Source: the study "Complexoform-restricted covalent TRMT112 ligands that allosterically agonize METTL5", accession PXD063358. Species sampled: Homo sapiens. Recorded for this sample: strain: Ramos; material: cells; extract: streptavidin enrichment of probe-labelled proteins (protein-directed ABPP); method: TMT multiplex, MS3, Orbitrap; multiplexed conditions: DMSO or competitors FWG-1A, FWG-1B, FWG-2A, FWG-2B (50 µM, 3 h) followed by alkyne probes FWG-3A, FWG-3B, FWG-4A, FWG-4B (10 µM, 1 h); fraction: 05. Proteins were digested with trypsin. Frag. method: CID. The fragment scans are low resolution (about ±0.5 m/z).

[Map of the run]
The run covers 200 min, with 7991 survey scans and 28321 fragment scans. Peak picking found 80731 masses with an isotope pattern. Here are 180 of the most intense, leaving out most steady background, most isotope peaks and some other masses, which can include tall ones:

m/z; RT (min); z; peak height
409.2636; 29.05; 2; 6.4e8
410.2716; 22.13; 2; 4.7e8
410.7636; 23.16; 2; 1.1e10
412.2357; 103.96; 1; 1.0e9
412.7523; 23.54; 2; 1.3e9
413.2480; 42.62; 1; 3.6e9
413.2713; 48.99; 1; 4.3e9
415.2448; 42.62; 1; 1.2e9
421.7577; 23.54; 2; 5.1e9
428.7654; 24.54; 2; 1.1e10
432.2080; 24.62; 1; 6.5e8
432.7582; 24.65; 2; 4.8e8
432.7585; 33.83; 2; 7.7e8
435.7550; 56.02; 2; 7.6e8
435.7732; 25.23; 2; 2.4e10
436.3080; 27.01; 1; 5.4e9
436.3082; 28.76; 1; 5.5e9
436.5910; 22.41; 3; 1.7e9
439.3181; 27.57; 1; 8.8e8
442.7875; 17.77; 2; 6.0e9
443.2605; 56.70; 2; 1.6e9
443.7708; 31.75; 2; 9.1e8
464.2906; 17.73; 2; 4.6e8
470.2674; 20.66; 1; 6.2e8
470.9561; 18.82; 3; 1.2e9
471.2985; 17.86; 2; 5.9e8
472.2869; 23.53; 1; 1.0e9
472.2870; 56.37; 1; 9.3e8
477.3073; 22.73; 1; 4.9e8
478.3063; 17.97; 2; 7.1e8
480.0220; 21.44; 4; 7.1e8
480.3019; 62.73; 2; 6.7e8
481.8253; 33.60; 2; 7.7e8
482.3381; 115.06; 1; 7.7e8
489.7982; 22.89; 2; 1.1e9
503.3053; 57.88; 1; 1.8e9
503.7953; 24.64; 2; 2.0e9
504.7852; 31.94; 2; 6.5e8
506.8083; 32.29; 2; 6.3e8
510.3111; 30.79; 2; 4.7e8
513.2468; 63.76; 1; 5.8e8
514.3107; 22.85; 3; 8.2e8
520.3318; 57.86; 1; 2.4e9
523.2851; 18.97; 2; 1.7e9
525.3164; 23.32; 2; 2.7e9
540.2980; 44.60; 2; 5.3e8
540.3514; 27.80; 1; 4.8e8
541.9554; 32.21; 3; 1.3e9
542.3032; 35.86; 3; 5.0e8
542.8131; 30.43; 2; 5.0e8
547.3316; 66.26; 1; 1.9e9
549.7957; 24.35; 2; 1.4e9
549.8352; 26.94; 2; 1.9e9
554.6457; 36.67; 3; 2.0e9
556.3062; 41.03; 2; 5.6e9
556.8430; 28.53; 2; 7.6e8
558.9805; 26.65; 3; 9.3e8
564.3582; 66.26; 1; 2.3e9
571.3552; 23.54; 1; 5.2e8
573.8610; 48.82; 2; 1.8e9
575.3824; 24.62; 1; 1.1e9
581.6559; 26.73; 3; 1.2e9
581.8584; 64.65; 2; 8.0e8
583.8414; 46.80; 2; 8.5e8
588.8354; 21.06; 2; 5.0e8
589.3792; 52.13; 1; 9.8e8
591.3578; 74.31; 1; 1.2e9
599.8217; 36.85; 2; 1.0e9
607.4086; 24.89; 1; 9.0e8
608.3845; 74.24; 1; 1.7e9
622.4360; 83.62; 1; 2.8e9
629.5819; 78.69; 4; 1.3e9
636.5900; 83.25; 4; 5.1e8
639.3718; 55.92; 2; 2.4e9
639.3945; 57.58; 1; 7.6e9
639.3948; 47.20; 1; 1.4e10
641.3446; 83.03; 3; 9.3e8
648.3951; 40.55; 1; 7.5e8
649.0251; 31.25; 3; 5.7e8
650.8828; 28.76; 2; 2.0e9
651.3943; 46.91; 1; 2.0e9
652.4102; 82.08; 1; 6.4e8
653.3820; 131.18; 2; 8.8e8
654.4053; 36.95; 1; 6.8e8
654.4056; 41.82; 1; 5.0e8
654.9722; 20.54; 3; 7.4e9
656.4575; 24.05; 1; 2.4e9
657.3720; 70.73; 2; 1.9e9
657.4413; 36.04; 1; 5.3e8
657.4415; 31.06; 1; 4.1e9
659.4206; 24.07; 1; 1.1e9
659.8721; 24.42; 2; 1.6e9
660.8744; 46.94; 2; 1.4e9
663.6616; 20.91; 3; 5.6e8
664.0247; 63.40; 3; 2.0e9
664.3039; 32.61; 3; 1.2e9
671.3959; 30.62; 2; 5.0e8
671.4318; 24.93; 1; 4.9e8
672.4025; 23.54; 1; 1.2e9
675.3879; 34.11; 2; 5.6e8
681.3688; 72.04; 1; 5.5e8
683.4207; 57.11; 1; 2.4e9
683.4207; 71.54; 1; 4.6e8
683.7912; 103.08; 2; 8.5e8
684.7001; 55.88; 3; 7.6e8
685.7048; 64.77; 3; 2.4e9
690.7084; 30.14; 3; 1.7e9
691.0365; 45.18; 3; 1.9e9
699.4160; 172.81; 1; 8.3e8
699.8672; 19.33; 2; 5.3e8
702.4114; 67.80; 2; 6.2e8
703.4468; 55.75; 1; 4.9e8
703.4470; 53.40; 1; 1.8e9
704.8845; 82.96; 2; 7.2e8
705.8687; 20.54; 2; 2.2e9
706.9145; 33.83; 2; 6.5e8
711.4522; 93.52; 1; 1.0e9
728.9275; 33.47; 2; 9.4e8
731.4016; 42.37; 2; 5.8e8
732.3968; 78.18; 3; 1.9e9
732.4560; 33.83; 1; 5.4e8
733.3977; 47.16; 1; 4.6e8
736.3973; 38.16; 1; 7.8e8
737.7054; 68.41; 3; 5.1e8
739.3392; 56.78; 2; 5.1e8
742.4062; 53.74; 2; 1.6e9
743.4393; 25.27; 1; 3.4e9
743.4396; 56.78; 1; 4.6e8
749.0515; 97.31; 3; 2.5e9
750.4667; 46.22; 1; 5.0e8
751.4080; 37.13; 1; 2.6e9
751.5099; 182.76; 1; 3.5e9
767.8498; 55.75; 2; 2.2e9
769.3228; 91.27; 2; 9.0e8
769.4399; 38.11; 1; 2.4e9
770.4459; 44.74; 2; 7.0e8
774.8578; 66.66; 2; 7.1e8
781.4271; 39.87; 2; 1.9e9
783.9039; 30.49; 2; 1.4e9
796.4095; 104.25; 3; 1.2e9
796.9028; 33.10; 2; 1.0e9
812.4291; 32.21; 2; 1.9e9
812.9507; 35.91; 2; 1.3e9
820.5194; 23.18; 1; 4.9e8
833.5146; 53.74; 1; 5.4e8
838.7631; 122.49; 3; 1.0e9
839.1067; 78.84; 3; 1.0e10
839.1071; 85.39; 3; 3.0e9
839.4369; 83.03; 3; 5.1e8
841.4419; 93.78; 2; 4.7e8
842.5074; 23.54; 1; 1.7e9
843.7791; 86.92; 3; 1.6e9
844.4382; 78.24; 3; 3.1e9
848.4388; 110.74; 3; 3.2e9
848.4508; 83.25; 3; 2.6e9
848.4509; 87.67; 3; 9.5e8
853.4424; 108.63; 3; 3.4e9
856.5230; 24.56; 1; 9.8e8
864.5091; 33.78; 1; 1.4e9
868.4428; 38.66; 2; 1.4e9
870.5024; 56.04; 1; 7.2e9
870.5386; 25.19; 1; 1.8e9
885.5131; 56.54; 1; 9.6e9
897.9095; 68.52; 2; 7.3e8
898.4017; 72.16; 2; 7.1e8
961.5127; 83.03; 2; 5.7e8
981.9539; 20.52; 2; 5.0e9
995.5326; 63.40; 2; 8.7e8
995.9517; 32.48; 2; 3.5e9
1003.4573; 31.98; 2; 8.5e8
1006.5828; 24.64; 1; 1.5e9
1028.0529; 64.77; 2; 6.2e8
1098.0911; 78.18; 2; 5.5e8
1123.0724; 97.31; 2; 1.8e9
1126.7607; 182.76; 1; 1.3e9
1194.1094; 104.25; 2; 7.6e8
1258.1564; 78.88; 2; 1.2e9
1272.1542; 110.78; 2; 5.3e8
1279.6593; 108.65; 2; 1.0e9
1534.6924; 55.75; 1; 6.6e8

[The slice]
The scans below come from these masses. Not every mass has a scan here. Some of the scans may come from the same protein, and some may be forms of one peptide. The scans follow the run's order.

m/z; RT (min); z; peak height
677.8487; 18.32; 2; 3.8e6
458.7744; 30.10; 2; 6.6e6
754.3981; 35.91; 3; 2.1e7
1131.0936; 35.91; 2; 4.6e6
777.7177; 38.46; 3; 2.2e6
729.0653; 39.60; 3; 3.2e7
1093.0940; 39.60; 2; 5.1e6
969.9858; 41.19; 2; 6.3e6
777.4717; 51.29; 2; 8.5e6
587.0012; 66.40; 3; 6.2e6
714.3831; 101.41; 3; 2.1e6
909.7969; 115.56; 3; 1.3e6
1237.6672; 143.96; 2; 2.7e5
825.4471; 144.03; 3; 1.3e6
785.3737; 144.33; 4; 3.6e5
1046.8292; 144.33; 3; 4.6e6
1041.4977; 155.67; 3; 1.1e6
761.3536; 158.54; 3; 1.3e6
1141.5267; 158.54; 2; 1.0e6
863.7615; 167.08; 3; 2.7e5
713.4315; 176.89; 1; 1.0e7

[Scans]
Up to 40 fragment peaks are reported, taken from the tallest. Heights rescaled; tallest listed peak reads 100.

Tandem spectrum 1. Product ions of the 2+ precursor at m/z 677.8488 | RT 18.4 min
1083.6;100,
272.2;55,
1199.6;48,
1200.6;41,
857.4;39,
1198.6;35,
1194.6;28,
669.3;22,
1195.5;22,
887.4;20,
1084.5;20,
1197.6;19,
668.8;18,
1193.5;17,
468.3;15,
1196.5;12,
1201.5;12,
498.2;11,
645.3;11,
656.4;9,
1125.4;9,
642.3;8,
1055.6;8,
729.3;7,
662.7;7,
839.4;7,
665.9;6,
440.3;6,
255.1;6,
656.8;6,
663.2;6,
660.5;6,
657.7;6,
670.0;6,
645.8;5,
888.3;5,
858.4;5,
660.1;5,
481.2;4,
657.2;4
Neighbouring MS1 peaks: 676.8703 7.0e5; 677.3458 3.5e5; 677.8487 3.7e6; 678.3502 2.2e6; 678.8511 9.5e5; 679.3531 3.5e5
Putative peptide: [+304.2071]-YSSSQPEPR
Confidence: 99%
Protein: Serine/threonine-protein kinase Chk1 (CHEK1, O14757)
Fragment annotation:
- 255.1: y2-NH3
- 272.2: y2
- 440.3: a1
- 468.3: b1
- 481.2: y4-NH3
- 498.2: y4
- 642.3: b3
- 668.8: parent-H2O++
- 729.3: b4
- 839.4: b5-H2O
- 857.4: b5
- 858.4: b5 isotope
- 887.4: y8
- 888.3: y8 isotope
- 1055.6: a7
- 1083.6: b7
- 1084.5: b7 isotope

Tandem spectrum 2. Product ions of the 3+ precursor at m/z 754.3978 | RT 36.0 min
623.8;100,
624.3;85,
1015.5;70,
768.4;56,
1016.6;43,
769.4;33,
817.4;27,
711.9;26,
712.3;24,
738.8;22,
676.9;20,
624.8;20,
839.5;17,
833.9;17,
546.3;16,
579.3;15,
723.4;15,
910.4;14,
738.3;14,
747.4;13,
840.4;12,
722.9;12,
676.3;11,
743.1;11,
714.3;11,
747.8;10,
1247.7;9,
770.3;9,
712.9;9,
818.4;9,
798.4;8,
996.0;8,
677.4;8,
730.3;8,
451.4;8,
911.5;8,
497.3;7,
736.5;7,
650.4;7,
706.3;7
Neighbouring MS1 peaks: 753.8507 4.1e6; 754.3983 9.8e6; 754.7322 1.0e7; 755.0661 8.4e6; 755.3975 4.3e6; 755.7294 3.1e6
Putative peptide: [+304.2071]-GPSPSSPTPPAAAAPAEQAPR
Confidence: 90%
Protein: Glucocorticoid-induced transcript 1 protein (GLCCI1, Q86VQ1)
Fragment annotation:
- 546.3: b3
- 623.8: y13++
- 676.3: b12++
- 711.9: b13++
- 722.9: y15++
- 730.3: b5
- 747.4: b14++
- 768.4: y7
- 769.4: y7 isotope
- 817.4: b6
- 818.4: b6 isotope
- 839.5: y8
- 840.4: y8 isotope
- 910.4: y9
- 911.5: y9 isotope
- 996.0: b19++
- 1015.5: b8
- 1016.6: b8 isotope

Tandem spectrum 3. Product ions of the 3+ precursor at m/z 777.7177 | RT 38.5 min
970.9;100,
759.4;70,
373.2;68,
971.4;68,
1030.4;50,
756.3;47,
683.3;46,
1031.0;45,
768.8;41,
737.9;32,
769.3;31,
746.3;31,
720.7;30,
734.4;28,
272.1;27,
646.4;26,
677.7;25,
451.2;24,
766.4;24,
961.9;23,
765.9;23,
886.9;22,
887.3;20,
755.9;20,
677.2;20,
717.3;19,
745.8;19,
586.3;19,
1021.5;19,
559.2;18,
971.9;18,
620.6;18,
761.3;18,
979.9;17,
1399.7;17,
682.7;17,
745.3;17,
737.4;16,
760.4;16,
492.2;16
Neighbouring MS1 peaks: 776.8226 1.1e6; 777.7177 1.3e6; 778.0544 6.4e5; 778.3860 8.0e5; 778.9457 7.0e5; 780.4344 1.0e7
Putative peptide: [+304.2071]-TSSTC[+57.0215]SNESLSVGGTSVTPR
Confidence: 90%
Protein: TBC1 domain family member 4 (TBC1D4, O60343)
Fragment annotation:
- 272.1: y2
- 373.2: y3
- 559.2: y5
- 586.3: b8++
- 717.3: y7
- 746.3: y15++
- 886.9: b15++
- 970.9: b17-H2O++
- 979.9: b17++
- 1021.5: b18-H2O++
- 1030.4: b18++

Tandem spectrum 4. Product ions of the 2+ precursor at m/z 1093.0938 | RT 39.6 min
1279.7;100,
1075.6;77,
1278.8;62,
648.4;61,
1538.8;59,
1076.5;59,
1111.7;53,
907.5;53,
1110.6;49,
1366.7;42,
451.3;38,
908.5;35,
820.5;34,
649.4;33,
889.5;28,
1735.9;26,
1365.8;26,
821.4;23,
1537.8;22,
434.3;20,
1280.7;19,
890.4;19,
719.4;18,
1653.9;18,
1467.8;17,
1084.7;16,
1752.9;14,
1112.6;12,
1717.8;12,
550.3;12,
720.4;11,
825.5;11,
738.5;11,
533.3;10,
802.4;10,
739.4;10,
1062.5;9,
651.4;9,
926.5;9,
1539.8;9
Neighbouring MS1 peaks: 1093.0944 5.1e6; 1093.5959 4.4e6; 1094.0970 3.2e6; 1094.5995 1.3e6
Putative peptide: [+304.2071]-EVDATSPAPSTSSTVK[+304.2071]
Confidence: 99%
Protein: Gamma-interferon-inducible protein 16 (IFI16, Q16666)
Fragment annotation:
- 434.3: b1
- 451.3: y1
- 533.3: b2
- 550.3: y2
- 648.4: b3
- 649.4: b3 isotope
- 651.4: y3
- 719.4: b4
- 738.5: y4
- 802.4: b5-H2O
- 820.5: b5
- 821.4: b5 isotope
- 825.5: y5
- 889.5: b6-H2O
- 890.4: b6-H2O isotope
- 907.5: b6
- 908.5: b6 isotope
- 926.5: y6
- 1075.6: b8
- 1076.5: b8 isotope
- 1110.6: y8
- 1278.8: y10
- 1365.8: y11
- 1537.8: y13

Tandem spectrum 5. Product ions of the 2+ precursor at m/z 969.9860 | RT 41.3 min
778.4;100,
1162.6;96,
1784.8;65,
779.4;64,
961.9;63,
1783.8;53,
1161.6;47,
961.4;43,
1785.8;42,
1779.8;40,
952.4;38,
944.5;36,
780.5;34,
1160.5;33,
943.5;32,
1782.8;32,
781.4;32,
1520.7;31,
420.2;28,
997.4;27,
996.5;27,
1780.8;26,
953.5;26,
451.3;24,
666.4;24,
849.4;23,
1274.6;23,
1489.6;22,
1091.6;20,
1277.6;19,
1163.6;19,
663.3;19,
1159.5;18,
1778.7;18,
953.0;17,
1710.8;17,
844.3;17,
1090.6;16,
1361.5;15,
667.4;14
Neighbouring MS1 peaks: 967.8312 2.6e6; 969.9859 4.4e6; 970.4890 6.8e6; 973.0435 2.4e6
Putative peptide: [+304.2071]-DNEDAFYNSQK[+304.2071]
Confidence: 99%
Protein: TBC1 domain family member 4 (TBC1D4, O60343)
Fragment annotation:
- 420.2: b1
- 451.3: y1
- 663.3: b3
- 666.4: y3
- 778.4: b4
- 779.4: b4 isotope
- 780.5: y4
- 849.4: b5
- 943.5: y5
- 961.4: parent-H2O++
- 961.9: parent-NH3++
- 996.5: b6
- 1090.6: y6
- 1159.5: b7
- 1161.6: y7

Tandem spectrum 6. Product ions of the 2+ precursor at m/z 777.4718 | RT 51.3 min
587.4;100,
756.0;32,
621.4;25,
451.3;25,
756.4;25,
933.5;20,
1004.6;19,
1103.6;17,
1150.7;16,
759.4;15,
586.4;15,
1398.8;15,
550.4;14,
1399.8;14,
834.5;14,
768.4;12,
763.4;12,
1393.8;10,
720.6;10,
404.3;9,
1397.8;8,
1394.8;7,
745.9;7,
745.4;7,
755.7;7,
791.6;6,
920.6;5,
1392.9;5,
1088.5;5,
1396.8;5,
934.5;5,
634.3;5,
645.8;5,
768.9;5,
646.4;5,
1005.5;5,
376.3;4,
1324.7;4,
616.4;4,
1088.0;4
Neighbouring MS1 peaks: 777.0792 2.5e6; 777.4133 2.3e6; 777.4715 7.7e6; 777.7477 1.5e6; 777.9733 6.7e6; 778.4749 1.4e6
Putative peptide: [+304.2071]-VTEEAVAVK[+304.2071]
Confidence: 99%
Protein: Serine/threonine-protein kinase Chk1 (CHEK1, O14757)
Fragment annotation:
- 376.3: a1
- 404.3: b1
- 451.3: y1
- 550.4: y2
- 616.4: b3-H2O
- 621.4: y3
- 634.3: b3
- 720.6: y4
- 745.4: b4-H2O
- 763.4: b4
- 768.4: parent-H2O++
- 791.6: y5
- 834.5: b5
- 920.6: y6
- 933.5: b6
- 934.5: b6 isotope
- 1004.6: b7
- 1005.5: b7 isotope
- 1103.6: b8
- 1150.7: y8

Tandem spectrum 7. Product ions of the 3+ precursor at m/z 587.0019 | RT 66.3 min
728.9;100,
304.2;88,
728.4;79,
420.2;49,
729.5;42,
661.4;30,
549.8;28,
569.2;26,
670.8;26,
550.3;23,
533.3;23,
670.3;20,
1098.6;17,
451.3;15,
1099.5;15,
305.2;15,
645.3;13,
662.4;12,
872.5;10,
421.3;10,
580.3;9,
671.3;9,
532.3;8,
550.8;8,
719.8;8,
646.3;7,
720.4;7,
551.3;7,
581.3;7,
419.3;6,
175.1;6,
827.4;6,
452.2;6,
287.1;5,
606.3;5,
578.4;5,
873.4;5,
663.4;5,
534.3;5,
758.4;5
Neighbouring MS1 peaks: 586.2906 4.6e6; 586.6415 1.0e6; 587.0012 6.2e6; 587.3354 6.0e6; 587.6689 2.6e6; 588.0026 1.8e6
Putative peptide: DIK[+304.2071]PENLLLDER
Confidence: 99%
Protein: Serine/threonine-protein kinase Chk1 (CHEK1, O14757)
Fragment annotation:
- 175.1: y1
- 287.1: y2-NH3
- 304.2: y2
- 419.3: y3
- 532.3: y4
- 549.8: y9++
- 645.3: y5
- 646.3: y5 isotope
- 661.4: b3
- 662.4: b3 isotope
- 670.8: b9++
- 728.9: b10++
- 872.5: y7
- 873.4: y7 isotope
- 1098.6: y9

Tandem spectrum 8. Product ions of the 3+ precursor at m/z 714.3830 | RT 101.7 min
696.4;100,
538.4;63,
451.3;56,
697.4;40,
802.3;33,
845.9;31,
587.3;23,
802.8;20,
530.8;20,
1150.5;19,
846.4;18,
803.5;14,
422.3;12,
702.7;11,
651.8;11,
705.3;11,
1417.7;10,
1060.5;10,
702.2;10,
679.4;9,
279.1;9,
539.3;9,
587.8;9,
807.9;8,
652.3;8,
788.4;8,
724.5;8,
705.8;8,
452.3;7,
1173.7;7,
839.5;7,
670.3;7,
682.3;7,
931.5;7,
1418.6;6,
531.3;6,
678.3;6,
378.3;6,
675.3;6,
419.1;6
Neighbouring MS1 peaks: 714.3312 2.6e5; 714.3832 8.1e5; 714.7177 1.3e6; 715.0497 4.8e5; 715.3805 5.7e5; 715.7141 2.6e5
Putative peptide: [+304.2071]-EQLQQEIEDWSK[+304.2071]
Confidence: 99%
Protein: Transport and Golgi organization protein 1 homolog (MIA3, Q5JRA6)
Fragment annotation:
- 451.3: y1
- 452.3: y1 isotope
- 530.8: b6++
- 538.4: y2
- 539.3: y2 isotope
- 587.3: b7++
- 651.8: b8++
- 670.3: y8++
- 675.3: b3
- 724.5: y3
- 802.3: b10++
- 839.5: y4
- 845.9: b11++
- 931.5: b5
- 1060.5: b6
- 1173.7: b7
- 1417.7: b9
- 1418.6: b9 isotope

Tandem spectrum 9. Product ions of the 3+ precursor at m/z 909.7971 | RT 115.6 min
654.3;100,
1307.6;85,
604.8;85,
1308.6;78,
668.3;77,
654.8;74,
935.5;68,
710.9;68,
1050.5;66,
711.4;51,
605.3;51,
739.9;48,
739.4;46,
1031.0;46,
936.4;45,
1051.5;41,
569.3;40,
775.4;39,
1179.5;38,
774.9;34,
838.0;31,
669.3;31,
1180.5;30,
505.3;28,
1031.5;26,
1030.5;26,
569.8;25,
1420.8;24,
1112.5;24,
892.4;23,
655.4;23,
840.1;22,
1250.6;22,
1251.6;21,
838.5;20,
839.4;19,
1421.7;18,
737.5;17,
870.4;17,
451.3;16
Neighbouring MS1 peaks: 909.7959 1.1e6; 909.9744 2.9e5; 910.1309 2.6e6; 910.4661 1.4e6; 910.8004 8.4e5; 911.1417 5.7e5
Putative peptide: [+304.2071]-AVYVVDDAAVLGAEDPAVYGDSAR
Confidence: 90%
Protein: Protein KTI12 homolog (KTI12, Q96EK9)
Fragment annotation:
- 505.3: y5
- 654.3: y13++
- 668.3: y6
- 669.3: y6 isotope
- 710.9: y14++
- 737.5: b4
- 739.9: b12++
- 775.4: b13++
- 838.5: y8
- 935.5: y9
- 936.4: y9 isotope
- 1031.0: b18++
- 1050.5: y10
- 1051.5: y10 isotope
- 1112.5: b19++
- 1179.5: y11
- 1180.5: y11 isotope
- 1250.6: y12
- 1251.6: y12 isotope
- 1307.6: y13 or b10
- 1420.8: b11 or y14

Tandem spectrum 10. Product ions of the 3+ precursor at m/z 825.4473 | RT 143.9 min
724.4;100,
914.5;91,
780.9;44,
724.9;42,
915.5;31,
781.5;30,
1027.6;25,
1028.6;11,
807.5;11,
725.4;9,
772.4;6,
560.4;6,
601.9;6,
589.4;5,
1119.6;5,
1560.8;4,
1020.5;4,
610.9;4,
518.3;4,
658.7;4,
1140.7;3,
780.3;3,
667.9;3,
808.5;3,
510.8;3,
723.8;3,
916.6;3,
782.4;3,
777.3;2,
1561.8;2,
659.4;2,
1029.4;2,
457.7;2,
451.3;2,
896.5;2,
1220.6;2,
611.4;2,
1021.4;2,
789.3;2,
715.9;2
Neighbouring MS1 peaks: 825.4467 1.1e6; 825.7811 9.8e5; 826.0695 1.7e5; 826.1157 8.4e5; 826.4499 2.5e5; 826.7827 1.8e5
Putative peptide: [+304.2071]-ELTEGGEVTNLIPDIATELR
Confidence: 99%
Protein: DNA helicase MCM8 (MCM8, Q9UJA3)
Fragment annotation:
- 457.7: y8++
- 518.3: y4
- 589.4: y5
- 610.9: b9++
- 667.9: b10++
- 724.4: b11++
- 777.3: b4
- 780.9: b12++
- 896.5: y8-H2O
- 914.5: y8
- 915.5: y8 isotope
- 1020.5: b7
- 1021.4: b7 isotope
- 1027.6: y9
- 1028.6: y9 isotope
- 1119.6: b8
- 1140.7: y10
- 1220.6: b9
- 1560.8: b12
- 1561.8: b12 isotope

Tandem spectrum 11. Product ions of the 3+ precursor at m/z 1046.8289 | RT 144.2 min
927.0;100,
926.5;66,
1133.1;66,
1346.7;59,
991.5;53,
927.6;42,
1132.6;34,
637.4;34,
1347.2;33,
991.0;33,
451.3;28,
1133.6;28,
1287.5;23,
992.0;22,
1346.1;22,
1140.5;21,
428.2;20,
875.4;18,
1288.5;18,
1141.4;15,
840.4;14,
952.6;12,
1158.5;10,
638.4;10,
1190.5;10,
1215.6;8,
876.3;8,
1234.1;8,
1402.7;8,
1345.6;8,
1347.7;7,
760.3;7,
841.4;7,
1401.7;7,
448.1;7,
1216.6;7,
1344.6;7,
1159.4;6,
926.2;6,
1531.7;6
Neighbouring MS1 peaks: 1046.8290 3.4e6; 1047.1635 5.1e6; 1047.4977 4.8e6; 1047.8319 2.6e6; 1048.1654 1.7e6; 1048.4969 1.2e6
Putative peptide: [+42.0106]-M[+15.9949]EEPQSDPSVEPPLSQETFSDLWK[+304.2071]
Confidence: 90%
Protein: Cellular tumor antigen p53 (TP53, P04637)
Fragment annotation:
- 448.1: b3
- 451.3: y1
- 637.4: y2
- 638.4: y2 isotope
- 760.3: b6
- 875.4: b7
- 876.3: b7 isotope
- 927.0: y13++
- 952.6: y5
- 991.5: y14++
- 1132.6: y17++
- 1140.5: b10-H2O
- 1158.5: b10
- 1159.4: b10 isotope
- 1190.5: y18++
- 1287.5: b11
- 1288.5: b11 isotope
- 1344.6: b23++
- 1346.7: y21++
- 1401.7: y22-H2O++

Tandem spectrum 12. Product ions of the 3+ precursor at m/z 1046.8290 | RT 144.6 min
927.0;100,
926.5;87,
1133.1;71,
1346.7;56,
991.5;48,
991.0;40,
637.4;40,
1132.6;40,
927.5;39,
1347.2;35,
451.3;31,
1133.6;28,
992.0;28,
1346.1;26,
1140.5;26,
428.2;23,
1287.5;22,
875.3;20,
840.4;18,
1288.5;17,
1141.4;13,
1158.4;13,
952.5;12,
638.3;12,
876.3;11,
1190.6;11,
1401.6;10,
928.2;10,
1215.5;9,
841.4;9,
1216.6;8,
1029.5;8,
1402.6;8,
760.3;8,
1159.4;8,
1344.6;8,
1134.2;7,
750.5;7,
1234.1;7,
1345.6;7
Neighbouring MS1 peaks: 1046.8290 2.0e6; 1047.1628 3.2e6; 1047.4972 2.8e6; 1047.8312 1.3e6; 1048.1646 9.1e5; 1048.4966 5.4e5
Same precursor as scan 11 and at about the same time. Recurring here: that scan's y1, y2, y5, y13++, y14++, y17++, y18++ and y21++.
Putative peptide: [+42.0106]-M[+15.9949]EEPQSDPSVEPPLSQETFSDLWK[+304.2071]
Confidence: 90%
Protein: Cellular tumor antigen p53 (TP53, P04637)
Fragment annotation:
- 451.3: y1
- 637.4: y2
- 638.3: y2 isotope
- 750.5: y3
- 760.3: b6
- 875.3: b7
- 876.3: b7 isotope
- 927.0: y13++
- 952.5: y5
- 991.5: y14++
- 1132.6: y17++
- 1140.5: b10-H2O
- 1158.4: b10
- 1159.4: b10 isotope
- 1190.6: y18++
- 1234.1: y19++
- 1287.5: b11
- 1288.5: b11 isotope
- 1344.6: b23++
- 1346.7: y21++

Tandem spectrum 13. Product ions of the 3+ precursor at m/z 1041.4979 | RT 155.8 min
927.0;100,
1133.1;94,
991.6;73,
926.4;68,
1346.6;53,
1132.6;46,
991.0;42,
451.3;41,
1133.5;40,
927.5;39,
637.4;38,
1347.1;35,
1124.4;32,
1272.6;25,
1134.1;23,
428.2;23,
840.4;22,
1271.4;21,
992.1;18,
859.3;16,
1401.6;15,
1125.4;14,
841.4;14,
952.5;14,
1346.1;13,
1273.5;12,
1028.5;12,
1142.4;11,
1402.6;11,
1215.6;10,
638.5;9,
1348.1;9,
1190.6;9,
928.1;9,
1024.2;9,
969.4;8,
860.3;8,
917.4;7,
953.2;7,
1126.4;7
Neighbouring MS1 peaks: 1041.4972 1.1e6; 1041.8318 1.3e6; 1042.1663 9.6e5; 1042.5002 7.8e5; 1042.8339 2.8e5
Relative to scan 11, the neutral mass is about 15.99 Da lighter. Recurring here: that scan's y1, y2, y5, y13++, y17++ and y21++. Shifted by that mass: that scan's b7 to 859.3, b10 to 1142.4, b11 to 1271.4.
Putative peptide: [+42.0106]-MEEPQSDPSVEPPLSQETFSDLWK[+304.2071]
Confidence: 90%
Protein: Cellular tumor antigen p53 (TP53, P04637)
Fragment annotation:
- 451.3: y1
- 637.4: y2
- 638.5: y2 isotope
- 859.3: b7
- 860.3: b7 isotope
- 917.4: y13-H2O++
- 927.0: y13++
- 952.5: y5
- 953.2: b17-H2O++
- 991.0: y14++
- 1124.4: b10-H2O
- 1133.1: y17++
- 1142.4: b10
- 1271.4: b11
- 1346.6: y21++

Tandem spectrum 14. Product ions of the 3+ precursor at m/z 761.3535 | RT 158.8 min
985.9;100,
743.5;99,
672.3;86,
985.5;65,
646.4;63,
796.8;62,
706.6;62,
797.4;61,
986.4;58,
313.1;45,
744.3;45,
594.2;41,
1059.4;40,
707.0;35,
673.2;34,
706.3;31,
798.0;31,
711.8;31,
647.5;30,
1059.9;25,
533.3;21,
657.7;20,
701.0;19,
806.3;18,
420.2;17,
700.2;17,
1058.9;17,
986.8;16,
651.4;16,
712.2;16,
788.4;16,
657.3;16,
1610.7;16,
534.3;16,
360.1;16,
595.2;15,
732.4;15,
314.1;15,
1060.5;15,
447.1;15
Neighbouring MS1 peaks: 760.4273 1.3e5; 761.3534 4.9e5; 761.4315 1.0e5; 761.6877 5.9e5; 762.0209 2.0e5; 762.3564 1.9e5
Putative peptide: [+304.2071]-DILNPDSSM[+15.9949]ETSPDFFF
Confidence: 90%
Protein: Gamma-interferon-inducible protein 16 (IFI16, Q16666)
Fragment annotation:
- 313.1: y2
- 420.2: b1
- 533.3: b2
- 646.4: b3
- 672.3: y5
- 673.2: y5 isotope
- 711.8: b10++
- 732.4: a4
- 796.8: b12-H2O++
- 806.3: b12++
- 985.9: b15++
- 1058.9: b16++
- 1610.7: b12

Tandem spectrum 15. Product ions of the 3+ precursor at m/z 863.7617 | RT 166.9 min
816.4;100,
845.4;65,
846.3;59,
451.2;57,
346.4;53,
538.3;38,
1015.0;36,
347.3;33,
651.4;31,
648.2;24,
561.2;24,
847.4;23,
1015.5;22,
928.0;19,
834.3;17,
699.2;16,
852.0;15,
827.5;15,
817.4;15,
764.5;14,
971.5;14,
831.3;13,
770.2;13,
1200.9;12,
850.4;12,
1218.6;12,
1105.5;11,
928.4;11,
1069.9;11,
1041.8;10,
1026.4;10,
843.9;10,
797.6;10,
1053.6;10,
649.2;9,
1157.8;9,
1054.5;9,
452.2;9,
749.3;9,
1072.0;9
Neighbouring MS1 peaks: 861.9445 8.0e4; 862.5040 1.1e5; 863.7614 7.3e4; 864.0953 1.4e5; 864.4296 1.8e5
Putative peptide: [+42.0106]-M[+15.9949]EELSSVGEQVFAAEC[+57.0215]ILSK[+304.2071]
Confidence: 99%
Protein: Chromobox protein homolog 2 (CBX2, Q14781)
Fragment annotation:
- 451.2: y1
- 452.2: y1 isotope
- 538.3: y2
- 561.2: b4
- 648.2: b5
- 649.2: b5 isotope
- 651.4: y3
- 764.5: y4
- 816.4: b7-H2O
- 817.4: b7-H2O isotope
- 834.3: b7
- 850.4: y12++
- 928.0: y14++
- 971.5: y15++
- 1015.0: y16++
- 1026.4: b18++
- 1053.6: y6
- 1069.9: b19++
- 1072.0: y17++
- 1200.9: y19++

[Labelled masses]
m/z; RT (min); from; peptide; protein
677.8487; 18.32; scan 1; [+304.2071]-YSSSQPEPR; CHEK1
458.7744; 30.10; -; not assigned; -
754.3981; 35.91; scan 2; [+304.2071]-GPSPSSPTPPAAAAPAEQAPR; GLCCI1
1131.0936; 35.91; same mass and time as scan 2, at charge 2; [+304.2071]-GPSPSSPTPPAAAAPAEQAPR; GLCCI1
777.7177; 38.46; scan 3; [+304.2071]-TSSTC[+57.0215]SNESLSVGGTSVTPR; TBC1D4
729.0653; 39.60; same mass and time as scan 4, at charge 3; [+304.2071]-EVDATSPAPSTSSTVK[+304.2071]; IFI16
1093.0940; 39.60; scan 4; [+304.2071]-EVDATSPAPSTSSTVK[+304.2071]; IFI16
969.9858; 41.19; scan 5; [+304.2071]-DNEDAFYNSQK[+304.2071]; TBC1D4
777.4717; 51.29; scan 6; [+304.2071]-VTEEAVAVK[+304.2071]; CHEK1
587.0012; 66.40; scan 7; DIK[+304.2071]PENLLLDER; CHEK1
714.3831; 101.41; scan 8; [+304.2071]-EQLQQEIEDWSK[+304.2071]; MIA3
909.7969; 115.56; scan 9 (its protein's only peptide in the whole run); [+304.2071]-AVYVVDDAAVLGAEDPAVYGDSAR; KTI12 (rests on one peptide)
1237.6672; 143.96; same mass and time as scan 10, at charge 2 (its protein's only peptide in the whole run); [+304.2071]-ELTEGGEVTNLIPDIATELR; MCM8 (rests on one peptide)
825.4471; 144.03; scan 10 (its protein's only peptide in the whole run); [+304.2071]-ELTEGGEVTNLIPDIATELR; MCM8 (rests on one peptide)
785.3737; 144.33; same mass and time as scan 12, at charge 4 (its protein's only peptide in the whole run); [+42.0106]-M[+15.9949]EEPQSDPSVEPPLSQETFSDLWK[+304.2071]; TP53 (rests on one peptide)
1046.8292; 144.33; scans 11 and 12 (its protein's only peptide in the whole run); [+42.0106]-M[+15.9949]EEPQSDPSVEPPLSQETFSDLWK[+304.2071]; TP53 (rests on one peptide)
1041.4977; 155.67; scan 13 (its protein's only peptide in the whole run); [+42.0106]-MEEPQSDPSVEPPLSQETFSDLWK[+304.2071]; TP53 (rests on one peptide)
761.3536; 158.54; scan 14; [+304.2071]-DILNPDSSM[+15.9949]ETSPDFFF; IFI16
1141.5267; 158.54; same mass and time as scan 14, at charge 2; [+304.2071]-DILNPDSSM[+15.9949]ETSPDFFF; IFI16
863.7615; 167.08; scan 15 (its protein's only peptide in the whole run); [+42.0106]-M[+15.9949]EELSSVGEQVFAAEC[+57.0215]ILSK[+304.2071]; CBX2 (rests on one peptide)
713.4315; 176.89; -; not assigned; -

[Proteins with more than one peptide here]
- Scans 1, 6 and 7: 3 peptides of Serine/threonine-protein kinase Chk1 (CHEK1, O14757). These scans cover residues 30-38, 130-141 and 314-322 of its 476 residues.
- Scans 3 and 5: 2 peptides of TBC1 domain family member 4 (TBC1D4, O60343). These scans cover residues 191-201 and 749-768 of its 1298 residues.
- Scans 4 and 14: 2 peptides of Gamma-interferon-inducible protein 16 (IFI16, Q16666). These scans cover residues 101-116 and 769-785 of its 785 residues.